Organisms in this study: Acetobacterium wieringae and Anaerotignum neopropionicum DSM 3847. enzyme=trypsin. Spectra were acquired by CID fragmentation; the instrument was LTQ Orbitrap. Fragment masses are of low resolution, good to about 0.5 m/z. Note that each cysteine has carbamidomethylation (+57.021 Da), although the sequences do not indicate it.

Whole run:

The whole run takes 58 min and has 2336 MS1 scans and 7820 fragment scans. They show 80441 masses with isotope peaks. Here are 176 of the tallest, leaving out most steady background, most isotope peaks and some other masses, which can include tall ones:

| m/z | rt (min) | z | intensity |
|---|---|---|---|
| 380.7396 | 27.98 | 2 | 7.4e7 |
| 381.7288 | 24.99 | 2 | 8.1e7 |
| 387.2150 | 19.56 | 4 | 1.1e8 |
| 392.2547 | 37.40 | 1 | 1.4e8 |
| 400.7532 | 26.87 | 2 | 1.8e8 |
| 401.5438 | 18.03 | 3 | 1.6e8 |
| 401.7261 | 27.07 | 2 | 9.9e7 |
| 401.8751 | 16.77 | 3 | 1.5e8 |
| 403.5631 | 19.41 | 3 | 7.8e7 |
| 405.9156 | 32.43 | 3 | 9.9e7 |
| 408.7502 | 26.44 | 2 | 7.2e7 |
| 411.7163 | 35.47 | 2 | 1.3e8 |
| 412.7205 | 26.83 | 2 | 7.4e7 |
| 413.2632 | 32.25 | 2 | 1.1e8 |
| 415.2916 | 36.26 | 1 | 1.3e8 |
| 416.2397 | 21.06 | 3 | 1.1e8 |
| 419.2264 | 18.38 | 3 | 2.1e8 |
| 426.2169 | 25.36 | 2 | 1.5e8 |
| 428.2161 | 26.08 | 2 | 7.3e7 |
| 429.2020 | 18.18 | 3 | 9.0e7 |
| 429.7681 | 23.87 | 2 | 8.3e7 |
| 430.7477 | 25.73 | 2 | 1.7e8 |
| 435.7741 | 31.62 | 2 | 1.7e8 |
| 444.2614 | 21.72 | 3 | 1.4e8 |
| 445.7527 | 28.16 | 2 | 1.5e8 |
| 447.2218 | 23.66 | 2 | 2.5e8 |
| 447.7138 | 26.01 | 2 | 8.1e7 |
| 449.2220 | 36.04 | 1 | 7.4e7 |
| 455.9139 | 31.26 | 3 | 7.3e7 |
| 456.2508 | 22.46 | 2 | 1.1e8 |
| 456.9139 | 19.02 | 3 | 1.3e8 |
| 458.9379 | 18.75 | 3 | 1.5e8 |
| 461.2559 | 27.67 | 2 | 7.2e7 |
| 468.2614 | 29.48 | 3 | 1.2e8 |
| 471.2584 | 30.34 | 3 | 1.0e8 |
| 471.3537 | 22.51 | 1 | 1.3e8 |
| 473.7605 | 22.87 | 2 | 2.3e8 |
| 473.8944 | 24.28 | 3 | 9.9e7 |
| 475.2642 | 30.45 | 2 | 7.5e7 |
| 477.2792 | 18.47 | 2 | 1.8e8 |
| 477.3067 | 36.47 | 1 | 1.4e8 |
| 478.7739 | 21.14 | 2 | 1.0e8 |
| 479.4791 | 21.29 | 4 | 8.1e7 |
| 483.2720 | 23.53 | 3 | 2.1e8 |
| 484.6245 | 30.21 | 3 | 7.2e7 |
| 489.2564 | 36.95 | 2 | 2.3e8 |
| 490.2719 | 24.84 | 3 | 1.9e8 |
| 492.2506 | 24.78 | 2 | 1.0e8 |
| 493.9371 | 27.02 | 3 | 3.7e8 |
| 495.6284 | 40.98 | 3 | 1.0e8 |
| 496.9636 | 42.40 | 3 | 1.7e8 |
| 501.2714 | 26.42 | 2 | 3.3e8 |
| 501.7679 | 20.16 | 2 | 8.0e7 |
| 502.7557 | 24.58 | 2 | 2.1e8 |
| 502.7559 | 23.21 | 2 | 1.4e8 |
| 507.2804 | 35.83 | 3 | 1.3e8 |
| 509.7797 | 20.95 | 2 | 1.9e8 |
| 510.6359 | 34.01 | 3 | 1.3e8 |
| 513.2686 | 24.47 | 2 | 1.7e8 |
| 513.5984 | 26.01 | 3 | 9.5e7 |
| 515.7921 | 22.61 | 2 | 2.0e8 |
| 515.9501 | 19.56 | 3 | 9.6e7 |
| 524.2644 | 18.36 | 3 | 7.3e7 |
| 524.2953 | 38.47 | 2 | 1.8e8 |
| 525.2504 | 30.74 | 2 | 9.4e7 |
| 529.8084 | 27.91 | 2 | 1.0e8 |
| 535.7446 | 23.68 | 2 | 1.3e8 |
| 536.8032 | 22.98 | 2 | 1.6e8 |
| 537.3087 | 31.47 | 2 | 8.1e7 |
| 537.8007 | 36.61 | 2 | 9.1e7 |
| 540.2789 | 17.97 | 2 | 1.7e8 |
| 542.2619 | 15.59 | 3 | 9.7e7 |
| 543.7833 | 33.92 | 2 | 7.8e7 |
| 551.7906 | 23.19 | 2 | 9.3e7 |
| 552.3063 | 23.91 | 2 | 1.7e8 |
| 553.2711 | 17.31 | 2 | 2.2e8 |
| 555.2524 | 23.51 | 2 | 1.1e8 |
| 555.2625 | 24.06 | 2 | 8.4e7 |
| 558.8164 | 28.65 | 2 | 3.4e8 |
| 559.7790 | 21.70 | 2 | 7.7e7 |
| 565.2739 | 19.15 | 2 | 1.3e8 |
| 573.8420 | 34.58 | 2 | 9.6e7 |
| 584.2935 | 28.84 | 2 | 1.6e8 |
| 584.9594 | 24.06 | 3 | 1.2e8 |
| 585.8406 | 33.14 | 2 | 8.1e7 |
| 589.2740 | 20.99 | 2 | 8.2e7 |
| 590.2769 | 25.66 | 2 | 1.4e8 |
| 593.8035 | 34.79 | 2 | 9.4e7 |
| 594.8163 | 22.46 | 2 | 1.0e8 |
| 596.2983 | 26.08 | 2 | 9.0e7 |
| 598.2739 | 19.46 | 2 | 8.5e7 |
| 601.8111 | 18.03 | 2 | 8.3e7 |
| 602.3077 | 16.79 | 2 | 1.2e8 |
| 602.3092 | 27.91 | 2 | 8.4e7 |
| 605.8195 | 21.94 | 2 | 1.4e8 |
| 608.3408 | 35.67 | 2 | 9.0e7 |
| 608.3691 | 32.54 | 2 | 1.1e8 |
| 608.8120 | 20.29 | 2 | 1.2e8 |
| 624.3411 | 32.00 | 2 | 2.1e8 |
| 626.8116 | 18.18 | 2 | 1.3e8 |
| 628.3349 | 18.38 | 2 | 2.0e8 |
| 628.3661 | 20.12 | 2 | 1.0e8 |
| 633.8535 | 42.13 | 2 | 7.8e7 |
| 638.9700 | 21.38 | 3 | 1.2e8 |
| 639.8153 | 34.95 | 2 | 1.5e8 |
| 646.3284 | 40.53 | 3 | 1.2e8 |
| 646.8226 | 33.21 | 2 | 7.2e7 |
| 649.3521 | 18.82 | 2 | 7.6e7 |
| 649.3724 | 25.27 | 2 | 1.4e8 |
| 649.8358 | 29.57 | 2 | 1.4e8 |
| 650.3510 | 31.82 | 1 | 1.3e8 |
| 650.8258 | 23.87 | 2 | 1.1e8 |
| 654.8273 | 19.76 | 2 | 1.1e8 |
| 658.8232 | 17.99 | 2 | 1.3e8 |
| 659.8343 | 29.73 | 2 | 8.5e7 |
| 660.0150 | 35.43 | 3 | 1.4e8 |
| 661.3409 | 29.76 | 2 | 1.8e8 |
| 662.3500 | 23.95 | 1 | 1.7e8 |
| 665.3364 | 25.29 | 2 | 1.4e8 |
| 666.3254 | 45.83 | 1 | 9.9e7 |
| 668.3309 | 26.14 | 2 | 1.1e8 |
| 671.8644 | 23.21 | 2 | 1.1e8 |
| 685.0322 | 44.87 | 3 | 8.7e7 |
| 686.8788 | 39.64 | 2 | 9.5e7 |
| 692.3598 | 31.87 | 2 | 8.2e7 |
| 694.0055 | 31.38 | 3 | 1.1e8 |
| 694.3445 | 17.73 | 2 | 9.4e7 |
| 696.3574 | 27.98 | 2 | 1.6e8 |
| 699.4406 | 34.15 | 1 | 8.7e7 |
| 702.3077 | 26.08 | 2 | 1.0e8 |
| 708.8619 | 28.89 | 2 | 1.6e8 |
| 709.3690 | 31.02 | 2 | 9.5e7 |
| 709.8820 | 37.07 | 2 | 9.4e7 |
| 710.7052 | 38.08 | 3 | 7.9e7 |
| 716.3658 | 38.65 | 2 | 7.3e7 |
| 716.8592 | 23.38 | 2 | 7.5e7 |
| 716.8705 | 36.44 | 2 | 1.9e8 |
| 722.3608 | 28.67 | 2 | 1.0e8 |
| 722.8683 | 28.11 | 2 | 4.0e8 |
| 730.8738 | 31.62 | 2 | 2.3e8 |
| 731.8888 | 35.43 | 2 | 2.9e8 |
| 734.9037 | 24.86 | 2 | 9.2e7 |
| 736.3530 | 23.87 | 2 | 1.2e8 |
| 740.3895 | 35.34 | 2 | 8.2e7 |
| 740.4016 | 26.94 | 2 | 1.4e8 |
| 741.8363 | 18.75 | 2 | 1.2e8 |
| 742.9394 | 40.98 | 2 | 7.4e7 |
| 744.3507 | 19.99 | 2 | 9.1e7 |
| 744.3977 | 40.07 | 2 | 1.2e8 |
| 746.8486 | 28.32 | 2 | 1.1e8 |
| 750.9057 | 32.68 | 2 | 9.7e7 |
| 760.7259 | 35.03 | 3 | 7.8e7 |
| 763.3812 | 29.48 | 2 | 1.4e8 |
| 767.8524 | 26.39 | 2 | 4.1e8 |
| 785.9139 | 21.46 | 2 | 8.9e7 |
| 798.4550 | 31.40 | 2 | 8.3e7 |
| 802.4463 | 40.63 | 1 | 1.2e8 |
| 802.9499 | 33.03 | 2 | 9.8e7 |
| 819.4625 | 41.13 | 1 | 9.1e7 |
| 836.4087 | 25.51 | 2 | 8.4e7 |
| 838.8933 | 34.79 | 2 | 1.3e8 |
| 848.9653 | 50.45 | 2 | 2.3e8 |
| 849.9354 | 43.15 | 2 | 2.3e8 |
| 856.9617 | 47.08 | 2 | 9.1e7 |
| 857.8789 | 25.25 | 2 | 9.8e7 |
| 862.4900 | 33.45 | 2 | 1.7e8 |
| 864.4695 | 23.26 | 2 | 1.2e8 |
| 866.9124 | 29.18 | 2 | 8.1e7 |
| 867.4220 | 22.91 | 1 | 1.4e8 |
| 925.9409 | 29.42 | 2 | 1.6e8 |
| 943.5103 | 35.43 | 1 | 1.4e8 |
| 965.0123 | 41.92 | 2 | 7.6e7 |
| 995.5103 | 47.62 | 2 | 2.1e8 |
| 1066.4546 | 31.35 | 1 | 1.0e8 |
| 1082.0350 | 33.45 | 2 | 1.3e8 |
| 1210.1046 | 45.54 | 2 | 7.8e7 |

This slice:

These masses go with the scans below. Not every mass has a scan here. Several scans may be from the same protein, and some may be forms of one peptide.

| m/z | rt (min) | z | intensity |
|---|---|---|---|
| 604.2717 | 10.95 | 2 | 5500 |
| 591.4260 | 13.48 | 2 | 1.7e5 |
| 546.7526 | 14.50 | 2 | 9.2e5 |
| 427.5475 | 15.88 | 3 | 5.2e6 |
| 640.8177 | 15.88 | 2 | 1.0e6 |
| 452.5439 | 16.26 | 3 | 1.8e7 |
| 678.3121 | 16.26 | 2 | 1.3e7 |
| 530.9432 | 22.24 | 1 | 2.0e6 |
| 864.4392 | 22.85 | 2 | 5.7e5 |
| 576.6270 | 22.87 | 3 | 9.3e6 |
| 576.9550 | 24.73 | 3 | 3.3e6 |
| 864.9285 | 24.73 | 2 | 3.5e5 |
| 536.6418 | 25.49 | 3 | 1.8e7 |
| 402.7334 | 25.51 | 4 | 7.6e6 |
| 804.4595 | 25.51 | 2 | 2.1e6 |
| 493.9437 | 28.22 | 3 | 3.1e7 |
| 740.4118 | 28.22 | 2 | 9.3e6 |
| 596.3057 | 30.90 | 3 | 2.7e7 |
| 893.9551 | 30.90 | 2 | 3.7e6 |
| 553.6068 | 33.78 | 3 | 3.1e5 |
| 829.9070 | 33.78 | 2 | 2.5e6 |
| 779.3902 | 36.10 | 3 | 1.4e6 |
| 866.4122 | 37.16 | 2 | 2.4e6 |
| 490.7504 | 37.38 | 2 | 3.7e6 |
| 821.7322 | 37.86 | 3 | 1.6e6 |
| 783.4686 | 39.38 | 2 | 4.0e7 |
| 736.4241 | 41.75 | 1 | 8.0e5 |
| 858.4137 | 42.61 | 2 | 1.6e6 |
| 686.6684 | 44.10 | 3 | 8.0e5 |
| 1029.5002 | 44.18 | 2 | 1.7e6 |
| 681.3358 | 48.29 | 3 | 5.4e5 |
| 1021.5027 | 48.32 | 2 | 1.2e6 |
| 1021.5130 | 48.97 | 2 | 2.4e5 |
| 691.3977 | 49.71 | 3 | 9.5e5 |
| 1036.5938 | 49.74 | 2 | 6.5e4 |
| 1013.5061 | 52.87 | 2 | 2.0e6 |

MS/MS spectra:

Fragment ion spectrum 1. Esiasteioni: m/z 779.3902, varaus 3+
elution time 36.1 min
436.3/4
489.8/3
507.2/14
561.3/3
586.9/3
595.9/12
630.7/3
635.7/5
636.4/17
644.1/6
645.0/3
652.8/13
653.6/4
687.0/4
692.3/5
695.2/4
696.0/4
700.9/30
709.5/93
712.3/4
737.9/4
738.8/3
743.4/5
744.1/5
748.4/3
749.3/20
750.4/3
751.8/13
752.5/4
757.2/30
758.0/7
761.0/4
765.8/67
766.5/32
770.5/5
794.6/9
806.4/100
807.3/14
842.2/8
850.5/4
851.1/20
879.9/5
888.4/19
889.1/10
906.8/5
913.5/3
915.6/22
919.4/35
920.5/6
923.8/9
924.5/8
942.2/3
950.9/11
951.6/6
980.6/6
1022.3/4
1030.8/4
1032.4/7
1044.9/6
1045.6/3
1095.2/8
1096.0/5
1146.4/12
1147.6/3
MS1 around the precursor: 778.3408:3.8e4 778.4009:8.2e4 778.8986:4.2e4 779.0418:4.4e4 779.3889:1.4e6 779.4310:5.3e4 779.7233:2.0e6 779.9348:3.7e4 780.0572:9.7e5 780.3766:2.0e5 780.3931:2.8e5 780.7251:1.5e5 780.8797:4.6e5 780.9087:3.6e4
Matched peaks:
ion	m/z
y4	507.2
y5	636.4
y6	749.3
y7	806.4
y8	919.4
y9	1032.4
y10	1146.4
y16^2+	888.4
y17^2+	923.8
y18^2+	980.6
b5	561.3
b11^2+	595.9
b12^2+	652.8
b13^2+	709.5
b14^2+	765.8
b15^2+	794.6
b16^2+	851.1
b17^2+	915.6
b18^2+	950.9
y6 isotope	750.4
y7 isotope	807.3
y8 isotope	920.5
y10 isotope	1147.6
Best candidate: CSELAPLHNPANLIGIEACEK (0.99)
From: Acetate kinase (ackA, A0A136WBA6, Anaerotignum neopropionicum)

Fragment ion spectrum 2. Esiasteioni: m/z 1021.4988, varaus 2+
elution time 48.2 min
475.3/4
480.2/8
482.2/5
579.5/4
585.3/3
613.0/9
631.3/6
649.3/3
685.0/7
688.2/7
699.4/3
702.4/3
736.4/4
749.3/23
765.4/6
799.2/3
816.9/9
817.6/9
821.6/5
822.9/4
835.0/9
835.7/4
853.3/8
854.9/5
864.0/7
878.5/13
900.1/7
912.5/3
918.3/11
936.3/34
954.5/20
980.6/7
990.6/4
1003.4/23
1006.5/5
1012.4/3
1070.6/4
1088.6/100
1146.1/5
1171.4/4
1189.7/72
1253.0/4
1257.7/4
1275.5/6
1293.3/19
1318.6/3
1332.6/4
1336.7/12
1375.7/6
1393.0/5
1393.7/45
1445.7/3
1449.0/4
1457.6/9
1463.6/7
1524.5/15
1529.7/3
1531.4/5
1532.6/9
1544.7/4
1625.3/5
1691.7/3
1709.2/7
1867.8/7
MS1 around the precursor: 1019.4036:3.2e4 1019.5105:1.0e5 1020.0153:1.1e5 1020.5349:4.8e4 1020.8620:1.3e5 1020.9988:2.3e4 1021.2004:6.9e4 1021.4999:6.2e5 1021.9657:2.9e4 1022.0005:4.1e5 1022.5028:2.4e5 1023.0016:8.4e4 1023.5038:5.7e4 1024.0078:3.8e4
Matched peaks:
ion	m/z
y4	480.2
y7	749.3
y8	878.5
y10	1088.6
y11	1189.7
y12	1336.7
y13	1393.7
y16^2+	864.0
b6	649.3
b8	853.3
b9	954.5
b14	1463.6
b18	1867.8
y10-H2O	1070.6
y13-H2O	1375.7
y16-H2O^2+	854.9
b6-H2O	631.3
b7-H2O	688.2
b9-H2O	936.3
b13-H2O	1332.6
b14-H2O	1445.7
b15-H2O	1544.7
b16-H2O	1691.7
prec-H2O^2+	1012.4
Best candidate: SIDTTMGFTPLEGLVM[+15.9949]GTR (0.99)
From: Acetate kinase (ackA, A0A136WBA6, Anaerotignum neopropionicum)

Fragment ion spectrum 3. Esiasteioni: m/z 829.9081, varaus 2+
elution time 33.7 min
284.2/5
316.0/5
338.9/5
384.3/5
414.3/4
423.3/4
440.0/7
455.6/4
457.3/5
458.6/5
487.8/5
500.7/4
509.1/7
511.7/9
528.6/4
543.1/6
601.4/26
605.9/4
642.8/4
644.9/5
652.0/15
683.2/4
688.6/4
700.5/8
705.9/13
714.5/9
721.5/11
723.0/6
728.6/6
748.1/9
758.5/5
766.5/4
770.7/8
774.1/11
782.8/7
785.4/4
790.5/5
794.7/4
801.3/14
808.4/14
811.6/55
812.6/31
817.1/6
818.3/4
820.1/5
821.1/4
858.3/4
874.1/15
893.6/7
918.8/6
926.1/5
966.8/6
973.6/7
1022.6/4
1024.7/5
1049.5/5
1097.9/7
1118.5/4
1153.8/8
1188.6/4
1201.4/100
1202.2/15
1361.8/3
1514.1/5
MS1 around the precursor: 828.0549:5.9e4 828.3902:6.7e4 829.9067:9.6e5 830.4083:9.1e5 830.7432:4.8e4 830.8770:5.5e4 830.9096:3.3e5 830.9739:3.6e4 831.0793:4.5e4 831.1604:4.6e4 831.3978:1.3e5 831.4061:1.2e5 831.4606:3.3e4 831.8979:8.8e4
Matched peaks:
ion	m/z
y5	601.4
y10	1201.4
y11^2+	652.0
b6	683.2
y10 isotope	1202.2
Best candidate: ENLTPQEMDNILNK (0.90)
From: Acetate kinase (ackA, A0A136WBA6, Anaerotignum neopropionicum)

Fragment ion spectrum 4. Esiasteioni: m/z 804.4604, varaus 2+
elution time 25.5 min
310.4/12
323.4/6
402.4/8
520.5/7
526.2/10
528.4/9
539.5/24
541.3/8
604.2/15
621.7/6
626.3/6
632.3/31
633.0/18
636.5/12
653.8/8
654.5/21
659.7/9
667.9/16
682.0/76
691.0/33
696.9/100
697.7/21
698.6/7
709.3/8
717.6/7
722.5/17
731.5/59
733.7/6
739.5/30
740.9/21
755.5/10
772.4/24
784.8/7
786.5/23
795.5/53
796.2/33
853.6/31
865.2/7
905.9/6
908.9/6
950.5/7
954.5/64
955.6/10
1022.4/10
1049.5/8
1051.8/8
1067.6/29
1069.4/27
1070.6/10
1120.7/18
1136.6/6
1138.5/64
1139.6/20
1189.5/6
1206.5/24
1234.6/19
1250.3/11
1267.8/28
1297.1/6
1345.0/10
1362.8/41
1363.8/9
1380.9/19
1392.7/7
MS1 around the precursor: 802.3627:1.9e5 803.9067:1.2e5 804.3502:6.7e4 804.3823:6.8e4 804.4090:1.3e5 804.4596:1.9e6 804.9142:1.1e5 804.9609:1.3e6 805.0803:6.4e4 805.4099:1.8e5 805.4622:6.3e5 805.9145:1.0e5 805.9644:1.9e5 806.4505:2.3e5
Matched peaks:
ion	m/z
y4	402.4
y5	539.5
y7	739.5
y8	853.6
y9	954.5
y10	1067.6
y11	1138.5
y12	1267.8
y13	1380.9
y13^2+	691.0
b5	541.3
b6	654.5
b7	755.5
b10	1069.4
b11	1206.5
b12^2+	632.3
b13	1362.8
y10-H2O	1049.5
y11-H2O	1120.7
b3-H2O	323.4
b6-H2O	636.5
b10-H2O	1051.8
b11-NH3	1189.5
a6	626.3
b13^2+ or y13-H2O^2+	682.0
y7-NH3 or b14-H2O^2+	722.5
b14^2+ or y14-H2O^2+	731.5
prec-H2O^2+	795.5
y9 isotope	955.6
y11 isotope	1139.6
b13 isotope	1363.8
Best candidate: KVLEALTNAEHGVVK (0.99)
From: Acetate kinase (ackA, A0A136WBA6, Anaerotignum neopropionicum)

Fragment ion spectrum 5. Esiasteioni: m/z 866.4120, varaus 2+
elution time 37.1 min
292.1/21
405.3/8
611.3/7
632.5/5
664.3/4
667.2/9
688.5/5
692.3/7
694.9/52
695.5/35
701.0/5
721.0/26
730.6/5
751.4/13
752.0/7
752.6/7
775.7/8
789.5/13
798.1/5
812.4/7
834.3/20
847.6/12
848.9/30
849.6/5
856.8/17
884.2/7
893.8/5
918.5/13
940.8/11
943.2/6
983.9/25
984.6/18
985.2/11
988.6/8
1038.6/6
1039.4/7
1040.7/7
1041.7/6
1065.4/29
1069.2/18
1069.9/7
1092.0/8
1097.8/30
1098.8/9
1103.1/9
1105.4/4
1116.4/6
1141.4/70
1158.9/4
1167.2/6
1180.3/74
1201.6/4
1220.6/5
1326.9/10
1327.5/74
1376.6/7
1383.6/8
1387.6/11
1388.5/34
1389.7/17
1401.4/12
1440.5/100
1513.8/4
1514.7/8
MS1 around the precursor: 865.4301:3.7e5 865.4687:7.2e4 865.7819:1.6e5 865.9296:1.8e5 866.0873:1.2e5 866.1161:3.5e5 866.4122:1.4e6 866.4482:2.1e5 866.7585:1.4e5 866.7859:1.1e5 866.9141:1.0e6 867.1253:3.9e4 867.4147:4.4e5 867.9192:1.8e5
Matched peaks:
ion	m/z
y7	789.5
y8	918.5
y9	1065.4
y10	1180.3
y11	1327.5
y11^2+	664.3
y12	1440.5
y12^2+	721.0
b2	292.1
b3	405.3
b5	667.2
b7	943.2
b9	1201.6
b11	1401.4
b12	1514.7
b11-H2O	1383.6
Best candidate: YQLFDM[+15.9949]EEETVLAK (0.99)
From: Acetate kinase (ackA, A0A136WBA6, Anaerotignum neopropionicum)

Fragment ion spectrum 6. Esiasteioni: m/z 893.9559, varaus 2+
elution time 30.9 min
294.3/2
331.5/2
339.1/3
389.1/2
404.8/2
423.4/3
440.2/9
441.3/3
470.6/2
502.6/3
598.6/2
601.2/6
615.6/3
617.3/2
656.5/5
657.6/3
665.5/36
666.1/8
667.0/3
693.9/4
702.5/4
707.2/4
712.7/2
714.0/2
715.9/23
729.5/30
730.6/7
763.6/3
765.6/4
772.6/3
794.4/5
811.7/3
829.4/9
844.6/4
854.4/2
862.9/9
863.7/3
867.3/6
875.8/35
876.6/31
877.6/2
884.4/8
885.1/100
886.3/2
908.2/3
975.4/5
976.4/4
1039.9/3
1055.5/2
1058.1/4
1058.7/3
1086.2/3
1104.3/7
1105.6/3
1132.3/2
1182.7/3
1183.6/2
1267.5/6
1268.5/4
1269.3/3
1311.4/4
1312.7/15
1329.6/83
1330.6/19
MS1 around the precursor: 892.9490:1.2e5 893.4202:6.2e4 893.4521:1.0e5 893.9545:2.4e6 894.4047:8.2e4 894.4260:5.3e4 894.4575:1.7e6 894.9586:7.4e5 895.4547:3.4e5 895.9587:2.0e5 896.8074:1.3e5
Against scan 3, this peptide measures about 128.10 Da heavier. Shifted by that mass, divided by the ion's charge: scan 3's y5 to 729.5 (y6 here), y10 to 1329.6 (y11 here), y11^2+ to 715.9 (y12^2+ here).
Matched peaks:
ion	m/z
y3	389.1
y6	729.5
y7	844.6
y8	975.4
y11	1329.6
y11^2+	665.5
y12^2+	715.9
y13^2+	772.6
y14^2+	829.4
y11-NH3	1312.7
b3-H2O	339.1
b4-H2O	440.2
b7-H2O	794.4
b11-H2O	1267.5
prec-H2O^2+	885.1
b4-H2O isotope	441.3
y6 isotope	730.6
y8 isotope	976.4
y11 isotope	1330.6
Best candidate: ENLTPQEMDNILNKK (0.99)
From: Acetate kinase (ackA, A0A136WBA6, Anaerotignum neopropionicum)

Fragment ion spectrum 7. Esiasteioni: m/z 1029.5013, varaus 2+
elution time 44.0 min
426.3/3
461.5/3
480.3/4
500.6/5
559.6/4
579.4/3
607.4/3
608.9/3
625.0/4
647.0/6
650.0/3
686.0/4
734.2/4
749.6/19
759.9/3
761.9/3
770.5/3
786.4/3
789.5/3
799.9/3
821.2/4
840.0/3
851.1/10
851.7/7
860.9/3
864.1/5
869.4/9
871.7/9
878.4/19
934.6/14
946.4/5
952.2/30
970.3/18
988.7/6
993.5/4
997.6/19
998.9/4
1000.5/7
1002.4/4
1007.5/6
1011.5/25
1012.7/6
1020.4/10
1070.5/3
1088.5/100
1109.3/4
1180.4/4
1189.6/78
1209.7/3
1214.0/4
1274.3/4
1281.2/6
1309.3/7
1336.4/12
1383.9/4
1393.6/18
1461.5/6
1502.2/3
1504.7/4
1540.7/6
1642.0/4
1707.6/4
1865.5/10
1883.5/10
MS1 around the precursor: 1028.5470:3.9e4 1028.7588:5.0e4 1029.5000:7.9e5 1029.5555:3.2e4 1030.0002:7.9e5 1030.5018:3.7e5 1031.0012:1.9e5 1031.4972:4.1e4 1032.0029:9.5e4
Against scan 2, the neutral mass is about 16.00 Da heavier. Shared peaks include scan 2's y4, y7, y8, y10, y11, y12 and y13. Shifted by that mass, divided by the ion's charge: scan 2's b8 to 869.4, b9 to 970.3, y16^2+ to 871.7.
Matched peaks:
ion	m/z
y4	480.3
y5	579.4
y7	749.6
y8	878.4
y10	1088.5
y11	1189.6
y12	1336.4
y13	1393.6
y14	1540.7
y16^2+	871.7
b8	869.4
b9	970.3
b11	1180.4
y10-H2O	1070.5
b8-H2O	851.1
b9-H2O	952.2
b16-H2O	1707.6
prec-H2O^2+	1020.4
Best candidate: SIDTTM[+15.9949]GFTPLEGLVM[+15.9949]GTR (0.99)
From: Acetate kinase (ackA, A0A136WBA6, Anaerotignum neopropionicum)

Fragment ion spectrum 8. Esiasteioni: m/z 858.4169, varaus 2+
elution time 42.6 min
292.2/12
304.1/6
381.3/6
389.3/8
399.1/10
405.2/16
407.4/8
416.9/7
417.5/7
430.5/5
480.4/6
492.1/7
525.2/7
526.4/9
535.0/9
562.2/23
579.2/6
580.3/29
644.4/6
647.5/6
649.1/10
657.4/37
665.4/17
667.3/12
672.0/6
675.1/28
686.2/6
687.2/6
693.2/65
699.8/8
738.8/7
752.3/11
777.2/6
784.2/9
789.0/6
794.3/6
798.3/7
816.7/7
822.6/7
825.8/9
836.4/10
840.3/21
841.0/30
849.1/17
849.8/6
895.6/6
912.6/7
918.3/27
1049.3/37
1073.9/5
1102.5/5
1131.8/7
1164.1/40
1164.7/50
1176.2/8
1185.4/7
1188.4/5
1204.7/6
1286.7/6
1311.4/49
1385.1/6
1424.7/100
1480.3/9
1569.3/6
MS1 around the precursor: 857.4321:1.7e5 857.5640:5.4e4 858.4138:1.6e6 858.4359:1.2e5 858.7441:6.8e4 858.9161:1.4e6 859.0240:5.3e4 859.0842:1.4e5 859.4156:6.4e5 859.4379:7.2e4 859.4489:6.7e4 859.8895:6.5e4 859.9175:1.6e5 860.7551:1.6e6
Relative to scan 5, the neutral mass is about 15.99 Da lighter. Recurring here: scan 5's b2, b3, b5 and y8. Moved by the same mass: scan 5's b9 to 1185.4, y9 to 1049.3, y10 to 1164.7, y11 to 1311.4, y12 to 1424.7.
Matched peaks:
ion	m/z
y4	430.5
y8	918.3
y9	1049.3
y9^2+	525.2
y10	1164.7
y11	1311.4
y12	1424.7
y13^2+	777.2
b2	292.2
b3	405.2
b5	667.3
b6	798.3
b9	1185.4
b10	1286.7
b5-H2O	649.1
prec-H2O^2+	849.1
Best candidate: YQLFDMEEETVLAK (0.99)
From: Acetate kinase (ackA, A0A136WBA6, Anaerotignum neopropionicum)

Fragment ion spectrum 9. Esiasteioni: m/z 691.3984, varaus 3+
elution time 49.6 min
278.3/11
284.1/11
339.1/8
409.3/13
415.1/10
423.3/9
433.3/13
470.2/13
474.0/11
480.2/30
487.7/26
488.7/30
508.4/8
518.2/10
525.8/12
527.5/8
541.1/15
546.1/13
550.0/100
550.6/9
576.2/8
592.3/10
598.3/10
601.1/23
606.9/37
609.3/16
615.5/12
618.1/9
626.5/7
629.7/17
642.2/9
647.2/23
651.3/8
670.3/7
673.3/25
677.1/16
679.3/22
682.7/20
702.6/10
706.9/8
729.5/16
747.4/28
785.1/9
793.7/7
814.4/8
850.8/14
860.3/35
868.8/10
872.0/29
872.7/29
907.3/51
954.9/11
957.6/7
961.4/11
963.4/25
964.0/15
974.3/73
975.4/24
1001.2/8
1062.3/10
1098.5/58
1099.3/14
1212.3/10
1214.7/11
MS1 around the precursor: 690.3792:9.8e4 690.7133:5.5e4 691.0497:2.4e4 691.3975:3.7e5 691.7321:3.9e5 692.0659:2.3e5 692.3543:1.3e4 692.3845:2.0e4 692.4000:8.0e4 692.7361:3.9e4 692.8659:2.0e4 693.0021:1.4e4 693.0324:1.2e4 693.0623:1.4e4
Matched peaks:
ion	m/z
y5	615.5
y8	872.7
y10	1098.5
y10^2+	550.0
y11^2+	606.9
y16^2+	868.8
y19^2+	1001.2
b8	747.4
b9	860.3
b10	974.3
b10^2+	487.7
b12^2+	601.1
b13^2+	629.7
b15^2+	729.5
b16^2+	793.7
b17^2+	850.8
b18^2+	907.3
b11-H2O^2+	527.5
b19^2+ or y18-H2O^2+	963.4
b10 isotope	975.4
Best candidate: AGAHPTVLLNPEGLSEILLK (0.99)
From: Aminopeptidase (ACWI_03940, A0A1F2PMT9, Acetobacterium wieringae)

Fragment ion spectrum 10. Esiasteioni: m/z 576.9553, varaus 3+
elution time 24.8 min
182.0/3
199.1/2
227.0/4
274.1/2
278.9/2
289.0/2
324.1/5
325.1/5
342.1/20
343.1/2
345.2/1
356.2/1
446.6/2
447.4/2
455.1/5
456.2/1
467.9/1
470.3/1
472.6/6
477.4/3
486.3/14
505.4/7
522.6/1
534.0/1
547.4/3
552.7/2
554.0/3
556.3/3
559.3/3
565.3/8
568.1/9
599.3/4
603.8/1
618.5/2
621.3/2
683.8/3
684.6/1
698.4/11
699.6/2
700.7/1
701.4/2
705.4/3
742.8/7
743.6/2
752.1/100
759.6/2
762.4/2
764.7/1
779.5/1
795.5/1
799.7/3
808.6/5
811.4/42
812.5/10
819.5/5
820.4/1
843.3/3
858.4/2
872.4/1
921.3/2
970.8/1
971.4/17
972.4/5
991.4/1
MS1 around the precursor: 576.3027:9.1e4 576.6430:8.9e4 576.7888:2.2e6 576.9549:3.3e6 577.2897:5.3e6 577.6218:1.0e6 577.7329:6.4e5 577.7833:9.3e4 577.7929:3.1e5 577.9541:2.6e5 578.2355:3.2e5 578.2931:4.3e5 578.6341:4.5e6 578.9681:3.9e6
Matched peaks:
ion	m/z
y4	505.4
y6	705.4
y8	819.5
y12^2+	621.3
y13^2+	701.4
y14^2+	752.1
y15^2+	808.6
b2	227.0
b11^2+	556.3
y8 isotope	820.4
Best candidate: IITCHLGN[+0.9840]GGSICAVR (0.95)
From: Acetate kinase (ackA, A0A136WBA6, Anaerotignum neopropionicum)

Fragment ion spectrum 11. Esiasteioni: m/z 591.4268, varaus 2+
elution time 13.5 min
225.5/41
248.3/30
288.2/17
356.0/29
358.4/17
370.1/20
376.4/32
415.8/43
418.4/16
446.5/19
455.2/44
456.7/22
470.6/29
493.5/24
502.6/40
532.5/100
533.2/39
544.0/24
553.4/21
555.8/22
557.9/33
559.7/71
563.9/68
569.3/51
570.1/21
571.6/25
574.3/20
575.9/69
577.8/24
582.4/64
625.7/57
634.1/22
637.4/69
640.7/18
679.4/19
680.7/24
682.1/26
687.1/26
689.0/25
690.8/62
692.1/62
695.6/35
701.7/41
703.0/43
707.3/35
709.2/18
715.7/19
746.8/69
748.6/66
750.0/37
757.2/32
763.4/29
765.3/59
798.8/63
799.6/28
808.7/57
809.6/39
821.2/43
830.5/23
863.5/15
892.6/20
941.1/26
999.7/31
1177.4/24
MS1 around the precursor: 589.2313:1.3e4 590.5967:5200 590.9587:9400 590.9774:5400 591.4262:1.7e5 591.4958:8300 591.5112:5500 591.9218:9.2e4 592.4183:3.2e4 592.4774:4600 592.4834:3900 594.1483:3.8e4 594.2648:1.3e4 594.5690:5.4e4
Matched peaks: no assignments
Best candidate: unidentified

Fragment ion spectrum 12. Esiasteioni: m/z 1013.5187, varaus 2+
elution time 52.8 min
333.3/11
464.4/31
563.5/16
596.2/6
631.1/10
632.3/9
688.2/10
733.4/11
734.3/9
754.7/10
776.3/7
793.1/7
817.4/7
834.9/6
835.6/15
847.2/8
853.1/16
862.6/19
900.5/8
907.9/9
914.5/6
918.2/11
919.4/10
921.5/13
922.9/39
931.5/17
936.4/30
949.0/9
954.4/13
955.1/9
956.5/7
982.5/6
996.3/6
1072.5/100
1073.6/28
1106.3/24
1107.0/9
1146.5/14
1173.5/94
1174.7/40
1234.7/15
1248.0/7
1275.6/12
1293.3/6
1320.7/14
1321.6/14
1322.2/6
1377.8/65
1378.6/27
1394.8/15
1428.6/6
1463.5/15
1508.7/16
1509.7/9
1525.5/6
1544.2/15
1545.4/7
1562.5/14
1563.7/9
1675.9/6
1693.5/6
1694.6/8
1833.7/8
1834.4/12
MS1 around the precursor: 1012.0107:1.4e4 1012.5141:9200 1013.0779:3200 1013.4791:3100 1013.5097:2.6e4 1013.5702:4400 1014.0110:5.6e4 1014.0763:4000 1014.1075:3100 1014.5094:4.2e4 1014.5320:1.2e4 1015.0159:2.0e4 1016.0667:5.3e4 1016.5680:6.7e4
Against scan 2, the neutral mass is about 15.96 Da lighter. Shared peaks include that scan's b8, b9 and b14. Shifted by that mass: scan 2's y4 to 464.4, y7 to 733.4, y8 to 862.6, y10 to 1072.5, y11 to 1173.5.
Matched peaks:
ion	m/z
y3	333.3
y4	464.4
y5	563.5
y7	733.4
y8	862.6
y10	1072.5
y11	1173.5
y12	1320.7
y13	1377.8
y14	1508.7
b8	853.1
b9	954.4
b14	1463.5
b15	1562.5
b6-H2O	631.1
b7-H2O	688.2
b9-H2O	936.4
b11-H2O	1146.5
b12-H2O	1275.6
b16-H2O	1675.9
y10 isotope	1073.6
y11 isotope	1174.7
y12 isotope	1321.6
y14 isotope	1509.7
b15 isotope	1563.7
Best candidate: SIDTTMGFTPLEGLVMGTR (0.90)
From: Acetate kinase (ackA, A0A136WBA6, Anaerotignum neopropionicum)

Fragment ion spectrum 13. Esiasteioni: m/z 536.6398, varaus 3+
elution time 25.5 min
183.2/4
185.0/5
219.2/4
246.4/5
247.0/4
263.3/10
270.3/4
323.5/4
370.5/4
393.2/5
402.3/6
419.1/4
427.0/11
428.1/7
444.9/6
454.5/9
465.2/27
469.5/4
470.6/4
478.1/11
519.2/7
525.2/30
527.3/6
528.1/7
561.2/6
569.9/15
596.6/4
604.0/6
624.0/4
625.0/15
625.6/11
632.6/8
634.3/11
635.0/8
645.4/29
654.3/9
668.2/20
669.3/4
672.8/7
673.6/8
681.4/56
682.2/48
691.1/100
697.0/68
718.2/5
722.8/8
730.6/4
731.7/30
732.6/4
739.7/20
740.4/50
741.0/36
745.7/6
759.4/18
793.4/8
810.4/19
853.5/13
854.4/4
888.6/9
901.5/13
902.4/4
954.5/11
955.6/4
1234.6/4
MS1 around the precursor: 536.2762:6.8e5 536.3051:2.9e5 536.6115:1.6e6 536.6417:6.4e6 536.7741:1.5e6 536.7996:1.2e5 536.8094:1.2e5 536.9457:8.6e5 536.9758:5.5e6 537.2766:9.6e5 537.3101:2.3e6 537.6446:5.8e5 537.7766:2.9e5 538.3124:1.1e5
Same neutral mass as scan 4, in a different charge state and at about the same time. Shared peaks include scan 4's b6, b12^2+, y4, y8, y9 and y13^2+.
Matched peaks:
ion	m/z
y2	246.4
y4	402.3
y5^2+	270.3
y6	668.2
y7^2+	370.5
y8	853.5
y9	954.5
y9^2+	478.1
y11^2+	569.9
y12^2+	634.3
y13^2+	691.1
y14^2+	740.4
b6	654.3
b11^2+	604.0
b12^2+	632.6
y12-H2O^2+	625.6
b14^2+ or y14-H2O^2+	731.7
y6 isotope	669.3
y8 isotope	854.4
y9 isotope	955.6
Best candidate: KVLEALTNAEHGVVK (0.99)
From: Acetate kinase (ackA, A0A136WBA6, Anaerotignum neopropionicum)

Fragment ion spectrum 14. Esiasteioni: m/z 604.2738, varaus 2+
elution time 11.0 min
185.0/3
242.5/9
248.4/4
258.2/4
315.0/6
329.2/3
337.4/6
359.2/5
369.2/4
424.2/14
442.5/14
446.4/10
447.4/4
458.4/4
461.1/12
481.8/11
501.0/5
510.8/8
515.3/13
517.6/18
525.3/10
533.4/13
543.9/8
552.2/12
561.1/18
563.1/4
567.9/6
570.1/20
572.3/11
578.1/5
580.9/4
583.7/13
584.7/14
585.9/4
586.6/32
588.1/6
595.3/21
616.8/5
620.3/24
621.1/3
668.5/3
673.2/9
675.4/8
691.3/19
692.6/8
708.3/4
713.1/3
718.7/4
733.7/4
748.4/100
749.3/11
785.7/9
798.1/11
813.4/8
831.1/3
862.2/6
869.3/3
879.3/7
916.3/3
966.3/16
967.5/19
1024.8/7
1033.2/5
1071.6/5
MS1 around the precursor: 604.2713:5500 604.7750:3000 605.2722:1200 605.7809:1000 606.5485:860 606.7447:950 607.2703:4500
Matched peaks:
ion	m/z
y3	359.2
y4	446.4
y5	533.4
y6	620.3
y7	691.3
y8	748.4
y10	966.3
y12^2+	561.1
b2	185.0
b4	329.2
b8	675.4
y5-H2O	515.3
b5-H2O	442.5
prec-H2O^2+	595.3
y4 isotope	447.4
y8 isotope	749.3
Best candidate: SPGSMGASSSPSR (0.99)
From: Large ribosomal subunit protein uL3 (rplC, A0A1F2PKG9, Acetobacterium wieringae)

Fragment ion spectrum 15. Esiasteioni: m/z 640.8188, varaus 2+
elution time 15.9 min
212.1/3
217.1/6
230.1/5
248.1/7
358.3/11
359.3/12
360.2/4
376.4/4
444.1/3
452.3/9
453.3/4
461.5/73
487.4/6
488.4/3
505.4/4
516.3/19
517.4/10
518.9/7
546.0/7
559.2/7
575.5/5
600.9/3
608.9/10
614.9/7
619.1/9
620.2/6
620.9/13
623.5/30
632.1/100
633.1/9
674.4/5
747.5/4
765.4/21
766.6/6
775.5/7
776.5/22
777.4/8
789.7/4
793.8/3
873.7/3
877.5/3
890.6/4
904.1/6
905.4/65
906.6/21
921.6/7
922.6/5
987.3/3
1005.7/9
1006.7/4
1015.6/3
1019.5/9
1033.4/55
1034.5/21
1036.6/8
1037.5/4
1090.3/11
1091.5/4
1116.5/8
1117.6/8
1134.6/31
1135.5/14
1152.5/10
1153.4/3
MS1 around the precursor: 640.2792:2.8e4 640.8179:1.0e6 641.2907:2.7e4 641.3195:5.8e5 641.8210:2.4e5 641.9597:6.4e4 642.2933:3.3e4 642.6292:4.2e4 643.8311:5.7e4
Matched peaks:
ion	m/z
y2	248.1
y4	505.4
y6	765.4
y7	921.6
y7^2+	461.5
y8	1036.6
y8^2+	518.9
y9^2+	575.5
b3	360.2
b4	516.3
b6	776.5
b7	905.4
b8	1033.4
b9	1134.6
y2-H2O	230.1
y3-H2O	358.3
y3-NH3	359.3
y6-H2O	747.5
y7-H2O^2+	452.3
y8-NH3	1019.5
b8-H2O	1015.6
b9-H2O	1116.5
a2	217.1
a7	877.5
prec-H2O^2+	632.1
b6 isotope	777.4
b7 isotope	906.6
y7 isotope	922.6
b8 isotope	1034.5
y8 isotope	1037.5
b9 isotope	1135.5
Best candidate: MLDRPYEQTK (0.99)
From: Acetate kinase (ackA, A0A136WBA6, Anaerotignum neopropionicum)

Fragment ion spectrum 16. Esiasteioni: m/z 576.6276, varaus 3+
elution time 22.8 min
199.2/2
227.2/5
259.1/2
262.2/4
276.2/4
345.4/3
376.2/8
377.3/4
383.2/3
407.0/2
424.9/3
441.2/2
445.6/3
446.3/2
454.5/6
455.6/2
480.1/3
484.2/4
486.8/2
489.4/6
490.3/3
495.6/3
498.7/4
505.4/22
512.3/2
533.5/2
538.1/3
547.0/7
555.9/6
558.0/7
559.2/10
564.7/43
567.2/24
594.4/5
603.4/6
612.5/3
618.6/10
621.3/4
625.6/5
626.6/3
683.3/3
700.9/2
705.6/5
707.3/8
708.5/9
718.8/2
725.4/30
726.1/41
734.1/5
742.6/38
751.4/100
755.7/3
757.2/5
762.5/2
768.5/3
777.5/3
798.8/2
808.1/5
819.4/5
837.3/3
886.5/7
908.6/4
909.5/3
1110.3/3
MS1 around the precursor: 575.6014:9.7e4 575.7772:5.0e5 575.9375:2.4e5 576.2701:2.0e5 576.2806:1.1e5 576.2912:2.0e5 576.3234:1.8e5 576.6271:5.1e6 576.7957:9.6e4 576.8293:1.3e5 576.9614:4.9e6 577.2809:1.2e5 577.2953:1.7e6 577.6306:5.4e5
Against scan 10, the neutral mass is about 0.98 Da lighter. Recurring here: that scan's b2, b11^2+, y4, y8 and y13^2+.
Matched peaks:
ion	m/z
y3	345.4
y4	505.4
y5	618.6
y7	762.5
y8	819.4
y13^2+	700.9
y14^2+	751.4
y15^2+	808.1
b2	227.2
b5	625.6
b11^2+	555.9
y14-H2O^2+	742.6
Best candidate: IITCHLGNGGSICAVR (0.99)
From: Acetate kinase (ackA, A0A136WBA6, Anaerotignum neopropionicum)

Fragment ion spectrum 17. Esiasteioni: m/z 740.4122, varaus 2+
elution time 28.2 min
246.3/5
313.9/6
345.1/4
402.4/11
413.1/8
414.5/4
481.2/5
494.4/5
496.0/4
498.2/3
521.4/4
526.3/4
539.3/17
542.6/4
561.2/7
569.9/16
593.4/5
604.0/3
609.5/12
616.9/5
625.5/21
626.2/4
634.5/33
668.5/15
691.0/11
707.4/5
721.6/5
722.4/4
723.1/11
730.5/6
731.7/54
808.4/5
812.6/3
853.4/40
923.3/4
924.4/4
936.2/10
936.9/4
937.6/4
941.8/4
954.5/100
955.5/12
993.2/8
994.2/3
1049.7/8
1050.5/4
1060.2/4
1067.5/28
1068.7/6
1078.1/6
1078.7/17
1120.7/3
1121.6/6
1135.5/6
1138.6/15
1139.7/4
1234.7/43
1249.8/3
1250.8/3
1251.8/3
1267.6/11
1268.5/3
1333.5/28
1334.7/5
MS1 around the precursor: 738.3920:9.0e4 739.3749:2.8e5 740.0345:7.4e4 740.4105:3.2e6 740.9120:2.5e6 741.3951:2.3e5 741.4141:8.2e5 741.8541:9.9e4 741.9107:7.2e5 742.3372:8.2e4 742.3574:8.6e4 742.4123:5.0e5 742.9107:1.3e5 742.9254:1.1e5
Against scan 13, the neutral mass is about 128.09 Da lighter. Shared peaks include scan 13's y2, y4, y6, y8, y9, y11^2+, y12^2+ and y13^2+. Shifted by that mass: that scan's b6 to 526.3 (b5 here).
Matched peaks:
ion	m/z
y2	246.3
y3	345.1
y4	402.4
y5	539.3
y6	668.5
y8	853.4
y9	954.5
y10	1067.5
y11	1138.6
y11^2+	569.9
y12	1267.6
y12^2+	634.5
y13^2+	691.0
b4	413.1
b5	526.3
b8	812.6
b10	1078.7
b11	1135.5
b12	1234.7
b13	1333.5
y5-H2O	521.4
y9-NH3	937.6
y10-H2O	1049.7
y11-NH3	1121.6
y12-H2O	1249.8
y12-H2O^2+	625.5
b9-H2O	923.3
a5	498.2
b6-H2O or b12-NH3^2+	609.5
prec-H2O^2+	731.7
y9 isotope	955.5
y10 isotope	1068.7
y11 isotope	1139.7
y12 isotope	1268.5
Best candidate: VLEALTNAEHGVVK (0.99)
From: Acetate kinase (ackA, A0A136WBA6, Anaerotignum neopropionicum)

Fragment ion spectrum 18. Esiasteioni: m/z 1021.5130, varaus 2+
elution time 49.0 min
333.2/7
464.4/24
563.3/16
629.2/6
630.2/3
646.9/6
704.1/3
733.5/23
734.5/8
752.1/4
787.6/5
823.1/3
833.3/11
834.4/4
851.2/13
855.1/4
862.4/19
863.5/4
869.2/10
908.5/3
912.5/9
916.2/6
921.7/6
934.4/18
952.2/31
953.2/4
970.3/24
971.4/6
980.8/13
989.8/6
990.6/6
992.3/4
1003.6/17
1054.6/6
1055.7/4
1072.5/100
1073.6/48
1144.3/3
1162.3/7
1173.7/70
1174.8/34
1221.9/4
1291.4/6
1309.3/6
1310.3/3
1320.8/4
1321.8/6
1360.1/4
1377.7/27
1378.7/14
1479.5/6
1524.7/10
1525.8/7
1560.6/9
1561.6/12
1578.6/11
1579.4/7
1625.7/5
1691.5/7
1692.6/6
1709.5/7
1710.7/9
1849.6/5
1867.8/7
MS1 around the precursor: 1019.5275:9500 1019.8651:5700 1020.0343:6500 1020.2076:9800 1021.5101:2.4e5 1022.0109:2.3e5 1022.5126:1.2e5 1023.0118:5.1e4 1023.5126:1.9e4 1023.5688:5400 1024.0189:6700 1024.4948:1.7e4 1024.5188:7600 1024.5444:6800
Relative to scan 7, this peptide measures about 15.98 Da lighter. Recurring here: that scan's b8 and b9. Shifted by that mass: that scan's y4 to 464.4, y5 to 563.3, y7 to 733.5, y8 to 862.4, y10 to 1072.5.
Matched peaks:
ion	m/z
y3	333.2
y4	464.4
y5	563.3
y7	733.5
y8	862.4
y10	1072.5
y11	1173.7
y12	1320.8
y13	1377.7
y14	1524.7
y15	1625.7
y17^2+	921.7
b8	869.2
b9	970.3
b14	1479.5
b15	1578.6
b18	1867.8
y10-H2O	1054.6
y17-H2O^2+	912.5
b7-H2O	704.1
b8-H2O	851.2
b9-H2O	952.2
b12-H2O	1291.4
b15-H2O	1560.6
y7 isotope	734.5
y8 isotope	863.5
b9-H2O isotope	953.2
b9 isotope	971.4
y10-H2O isotope	1055.7
y10 isotope	1073.6
y11 isotope	1174.8
y13 isotope	1378.7
y14 isotope	1525.8
b15 isotope	1579.4
Best candidate: SIDTTM[+15.9949]GFTPLEGLVMGTR (0.90)
From: Acetate kinase (ackA, A0A136WBA6, Anaerotignum neopropionicum)

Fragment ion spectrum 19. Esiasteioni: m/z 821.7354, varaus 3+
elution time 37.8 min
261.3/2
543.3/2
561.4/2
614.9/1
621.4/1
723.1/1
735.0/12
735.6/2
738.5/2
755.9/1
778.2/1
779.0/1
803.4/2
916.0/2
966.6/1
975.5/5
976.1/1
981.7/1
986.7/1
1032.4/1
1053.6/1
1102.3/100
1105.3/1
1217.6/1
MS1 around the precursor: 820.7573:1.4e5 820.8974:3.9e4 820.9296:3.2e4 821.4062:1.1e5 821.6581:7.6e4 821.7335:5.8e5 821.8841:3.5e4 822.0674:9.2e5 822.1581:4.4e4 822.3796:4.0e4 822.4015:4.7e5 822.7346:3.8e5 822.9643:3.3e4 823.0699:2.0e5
Matched peaks:
ion	m/z
y17^2+	975.5
y20^2+	1102.3
y20^3+	735.0
Best candidate: IM[+15.9949]PGVSQVGVFDTAFHQTMPER (0.90)
From: Acetate kinase (ackA, A0A136WBA6, Anaerotignum neopropionicum)

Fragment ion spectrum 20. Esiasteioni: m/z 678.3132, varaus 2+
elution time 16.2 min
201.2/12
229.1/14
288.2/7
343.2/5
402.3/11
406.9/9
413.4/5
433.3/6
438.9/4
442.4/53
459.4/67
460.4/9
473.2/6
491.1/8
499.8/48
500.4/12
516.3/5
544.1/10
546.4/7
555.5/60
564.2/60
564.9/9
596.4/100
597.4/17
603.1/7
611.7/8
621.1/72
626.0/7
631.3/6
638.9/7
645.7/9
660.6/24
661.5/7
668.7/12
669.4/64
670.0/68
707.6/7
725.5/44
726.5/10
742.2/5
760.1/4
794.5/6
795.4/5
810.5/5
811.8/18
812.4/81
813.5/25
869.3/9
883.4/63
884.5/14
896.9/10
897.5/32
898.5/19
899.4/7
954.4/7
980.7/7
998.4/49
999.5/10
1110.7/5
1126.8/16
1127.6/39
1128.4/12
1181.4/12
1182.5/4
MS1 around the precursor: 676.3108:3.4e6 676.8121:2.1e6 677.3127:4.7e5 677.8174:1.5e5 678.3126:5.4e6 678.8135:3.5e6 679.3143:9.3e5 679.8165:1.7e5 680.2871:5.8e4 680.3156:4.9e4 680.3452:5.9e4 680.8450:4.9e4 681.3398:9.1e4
Matched peaks:
ion	m/z
y2	288.2
y3	402.3
y4	459.4
y5	596.4
y6	725.5
y7	812.4
y7^2+	406.9
y8	883.4
y8^2+	442.4
y9	998.4
y9^2+	499.8
y10	1127.6
y10^2+	564.2
y11^2+	621.1
b2	229.1
b4	473.2
b5	544.1
b6	631.3
b8	897.5
b9	954.4
b11	1181.4
y6-H2O	707.6
y7-H2O	794.5
y9-H2O	980.7
a2	201.2
a5	516.3
prec-H2O^2+	669.4
y4 isotope	460.4
y5 isotope	597.4
y6 isotope	726.5
y7 isotope	813.5
y8 isotope	884.5
b8 isotope	898.5
y9 isotope	999.5
b11 isotope	1182.5
Best candidate: DIEDASEHGNLR (0.99)
From: Acetate kinase (ackA, A0A136WBA6, Anaerotignum neopropionicum)

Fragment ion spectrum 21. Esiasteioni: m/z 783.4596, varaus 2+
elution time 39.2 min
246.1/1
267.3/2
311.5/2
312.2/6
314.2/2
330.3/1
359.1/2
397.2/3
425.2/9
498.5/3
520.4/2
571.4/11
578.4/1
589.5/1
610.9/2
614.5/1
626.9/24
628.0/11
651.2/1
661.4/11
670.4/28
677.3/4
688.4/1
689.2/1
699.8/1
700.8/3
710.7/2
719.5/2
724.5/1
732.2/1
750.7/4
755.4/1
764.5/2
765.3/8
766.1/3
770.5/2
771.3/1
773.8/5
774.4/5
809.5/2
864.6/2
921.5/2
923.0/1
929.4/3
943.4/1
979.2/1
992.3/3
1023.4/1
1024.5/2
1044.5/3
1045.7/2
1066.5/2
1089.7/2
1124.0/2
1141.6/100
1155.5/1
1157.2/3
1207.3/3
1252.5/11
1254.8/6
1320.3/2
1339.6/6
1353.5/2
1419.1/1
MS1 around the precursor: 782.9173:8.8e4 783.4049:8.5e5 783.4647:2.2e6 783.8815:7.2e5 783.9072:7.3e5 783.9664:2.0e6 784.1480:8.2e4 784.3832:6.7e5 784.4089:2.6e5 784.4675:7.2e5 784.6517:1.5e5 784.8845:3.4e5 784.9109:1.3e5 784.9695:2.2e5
Matched peaks:
ion	m/z
y2	246.1
y9	1044.5
y10	1141.6
y12^2+	677.3
b3	312.2
b4	425.2
a4	397.2
y5 or y10^2+	571.4
prec-H2O^2+	774.4
Best candidate: VLVIPTNEELVIAR (0.90)
From: Acetate kinase (ackA, A0A136WBA6, Anaerotignum neopropionicum)

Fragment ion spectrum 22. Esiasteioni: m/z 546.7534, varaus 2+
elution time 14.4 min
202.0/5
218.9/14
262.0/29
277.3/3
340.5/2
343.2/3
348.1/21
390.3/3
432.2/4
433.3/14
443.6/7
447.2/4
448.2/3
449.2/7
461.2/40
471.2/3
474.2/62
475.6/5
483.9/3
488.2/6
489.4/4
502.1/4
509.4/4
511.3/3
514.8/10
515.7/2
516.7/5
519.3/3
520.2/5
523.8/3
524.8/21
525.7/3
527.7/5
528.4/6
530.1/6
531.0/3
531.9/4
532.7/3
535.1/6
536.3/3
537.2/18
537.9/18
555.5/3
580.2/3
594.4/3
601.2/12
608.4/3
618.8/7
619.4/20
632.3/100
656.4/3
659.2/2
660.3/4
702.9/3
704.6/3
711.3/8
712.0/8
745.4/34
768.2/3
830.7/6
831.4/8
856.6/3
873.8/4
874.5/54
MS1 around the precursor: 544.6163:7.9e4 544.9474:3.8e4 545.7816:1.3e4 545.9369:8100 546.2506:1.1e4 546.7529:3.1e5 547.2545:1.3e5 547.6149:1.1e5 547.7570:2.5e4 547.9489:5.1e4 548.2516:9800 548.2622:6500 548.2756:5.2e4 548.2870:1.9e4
Matched peaks:
ion	m/z
y2	262.0
y4	474.2
y6	632.3
y7	745.4
y8	874.5
b2	218.9
b3	348.1
b4	461.2
b6	619.4
b8	831.4
b6-H2O	601.2
a4	433.3
a5	520.2
prec-H2O^2+	537.9
Best candidate: AM[+15.9949]EISAPDSR (0.99)
From: Acetate kinase (ackA, A0A136WBA6, Anaerotignum neopropionicum)

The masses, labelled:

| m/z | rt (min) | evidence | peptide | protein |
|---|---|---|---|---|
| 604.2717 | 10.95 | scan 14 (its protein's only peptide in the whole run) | SPGSMGASSSPSR | rplC (rests on one peptide) |
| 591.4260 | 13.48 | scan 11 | unlabelled | - |
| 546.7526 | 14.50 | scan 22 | AM[+15.9949]EISAPDSR | ackA |
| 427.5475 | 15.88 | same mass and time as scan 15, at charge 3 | MLDRPYEQTK | ackA |
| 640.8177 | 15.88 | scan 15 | MLDRPYEQTK | ackA |
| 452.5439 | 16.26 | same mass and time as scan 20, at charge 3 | DIEDASEHGNLR | ackA |
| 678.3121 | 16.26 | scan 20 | DIEDASEHGNLR | ackA |
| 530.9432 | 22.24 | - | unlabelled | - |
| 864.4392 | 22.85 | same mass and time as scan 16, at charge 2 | IITCHLGNGGSICAVR | ackA |
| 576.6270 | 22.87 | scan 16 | IITCHLGNGGSICAVR | ackA |
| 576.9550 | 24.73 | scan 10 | IITCHLGN[+0.9840]GGSICAVR | ackA |
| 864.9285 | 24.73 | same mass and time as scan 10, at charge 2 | IITCHLGN[+0.9840]GGSICAVR | ackA |
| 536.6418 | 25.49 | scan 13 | KVLEALTNAEHGVVK | ackA |
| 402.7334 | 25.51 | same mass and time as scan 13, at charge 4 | KVLEALTNAEHGVVK | ackA |
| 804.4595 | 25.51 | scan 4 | KVLEALTNAEHGVVK | ackA |
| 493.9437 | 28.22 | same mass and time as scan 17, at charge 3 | VLEALTNAEHGVVK | ackA |
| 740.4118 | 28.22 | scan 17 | VLEALTNAEHGVVK | ackA |
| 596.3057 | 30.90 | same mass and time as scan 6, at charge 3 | ENLTPQEMDNILNKK | ackA |
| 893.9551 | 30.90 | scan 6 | ENLTPQEMDNILNKK | ackA |
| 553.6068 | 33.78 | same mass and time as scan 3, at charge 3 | ENLTPQEMDNILNK | ackA |
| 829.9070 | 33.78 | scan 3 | ENLTPQEMDNILNK | ackA |
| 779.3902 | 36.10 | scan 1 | CSELAPLHNPANLIGIEACEK | ackA |
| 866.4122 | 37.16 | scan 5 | YQLFDM[+15.9949]EEETVLAK | ackA |
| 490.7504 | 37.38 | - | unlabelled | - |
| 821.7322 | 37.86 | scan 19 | IM[+15.9949]PGVSQVGVFDTAFHQTMPER | ackA |
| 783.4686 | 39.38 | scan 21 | VLVIPTNEELVIAR | ackA |
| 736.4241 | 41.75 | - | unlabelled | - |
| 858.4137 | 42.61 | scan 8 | YQLFDMEEETVLAK | ackA |
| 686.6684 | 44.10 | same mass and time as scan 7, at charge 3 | SIDTTM[+15.9949]GFTPLEGLVM[+15.9949]GTR | ackA |
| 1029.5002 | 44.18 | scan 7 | SIDTTM[+15.9949]GFTPLEGLVM[+15.9949]GTR | ackA |
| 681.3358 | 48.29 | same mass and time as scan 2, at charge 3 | SIDTTMGFTPLEGLVM[+15.9949]GTR | ackA |
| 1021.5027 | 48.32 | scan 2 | SIDTTMGFTPLEGLVM[+15.9949]GTR | ackA |
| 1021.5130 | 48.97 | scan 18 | SIDTTM[+15.9949]GFTPLEGLVMGTR | ackA |
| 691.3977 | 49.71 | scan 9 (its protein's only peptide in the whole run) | AGAHPTVLLNPEGLSEILLK | Aminopeptidase (A0A1F2PMT9) (rests on one peptide) |
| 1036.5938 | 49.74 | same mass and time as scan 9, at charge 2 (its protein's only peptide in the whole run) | AGAHPTVLLNPEGLSEILLK | Aminopeptidase (A0A1F2PMT9) (rests on one peptide) |
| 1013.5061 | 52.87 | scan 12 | SIDTTMGFTPLEGLVMGTR | ackA |

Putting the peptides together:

- Scans 1, 2, 3, 4, 5, 6, 7, 8, 10, 12, 13, 15, 16, 17, 18, 19, 20, 21 and 22: 13 peptides of Acetate kinase (ackA, A0A136WBA6, Anaerotignum neopropionicum). These scans cover residues 15-28, 66-80, 116-158, 194-219, 223-241, 257-271, 286-297, 365-374 and 377-390 of its 398 residues.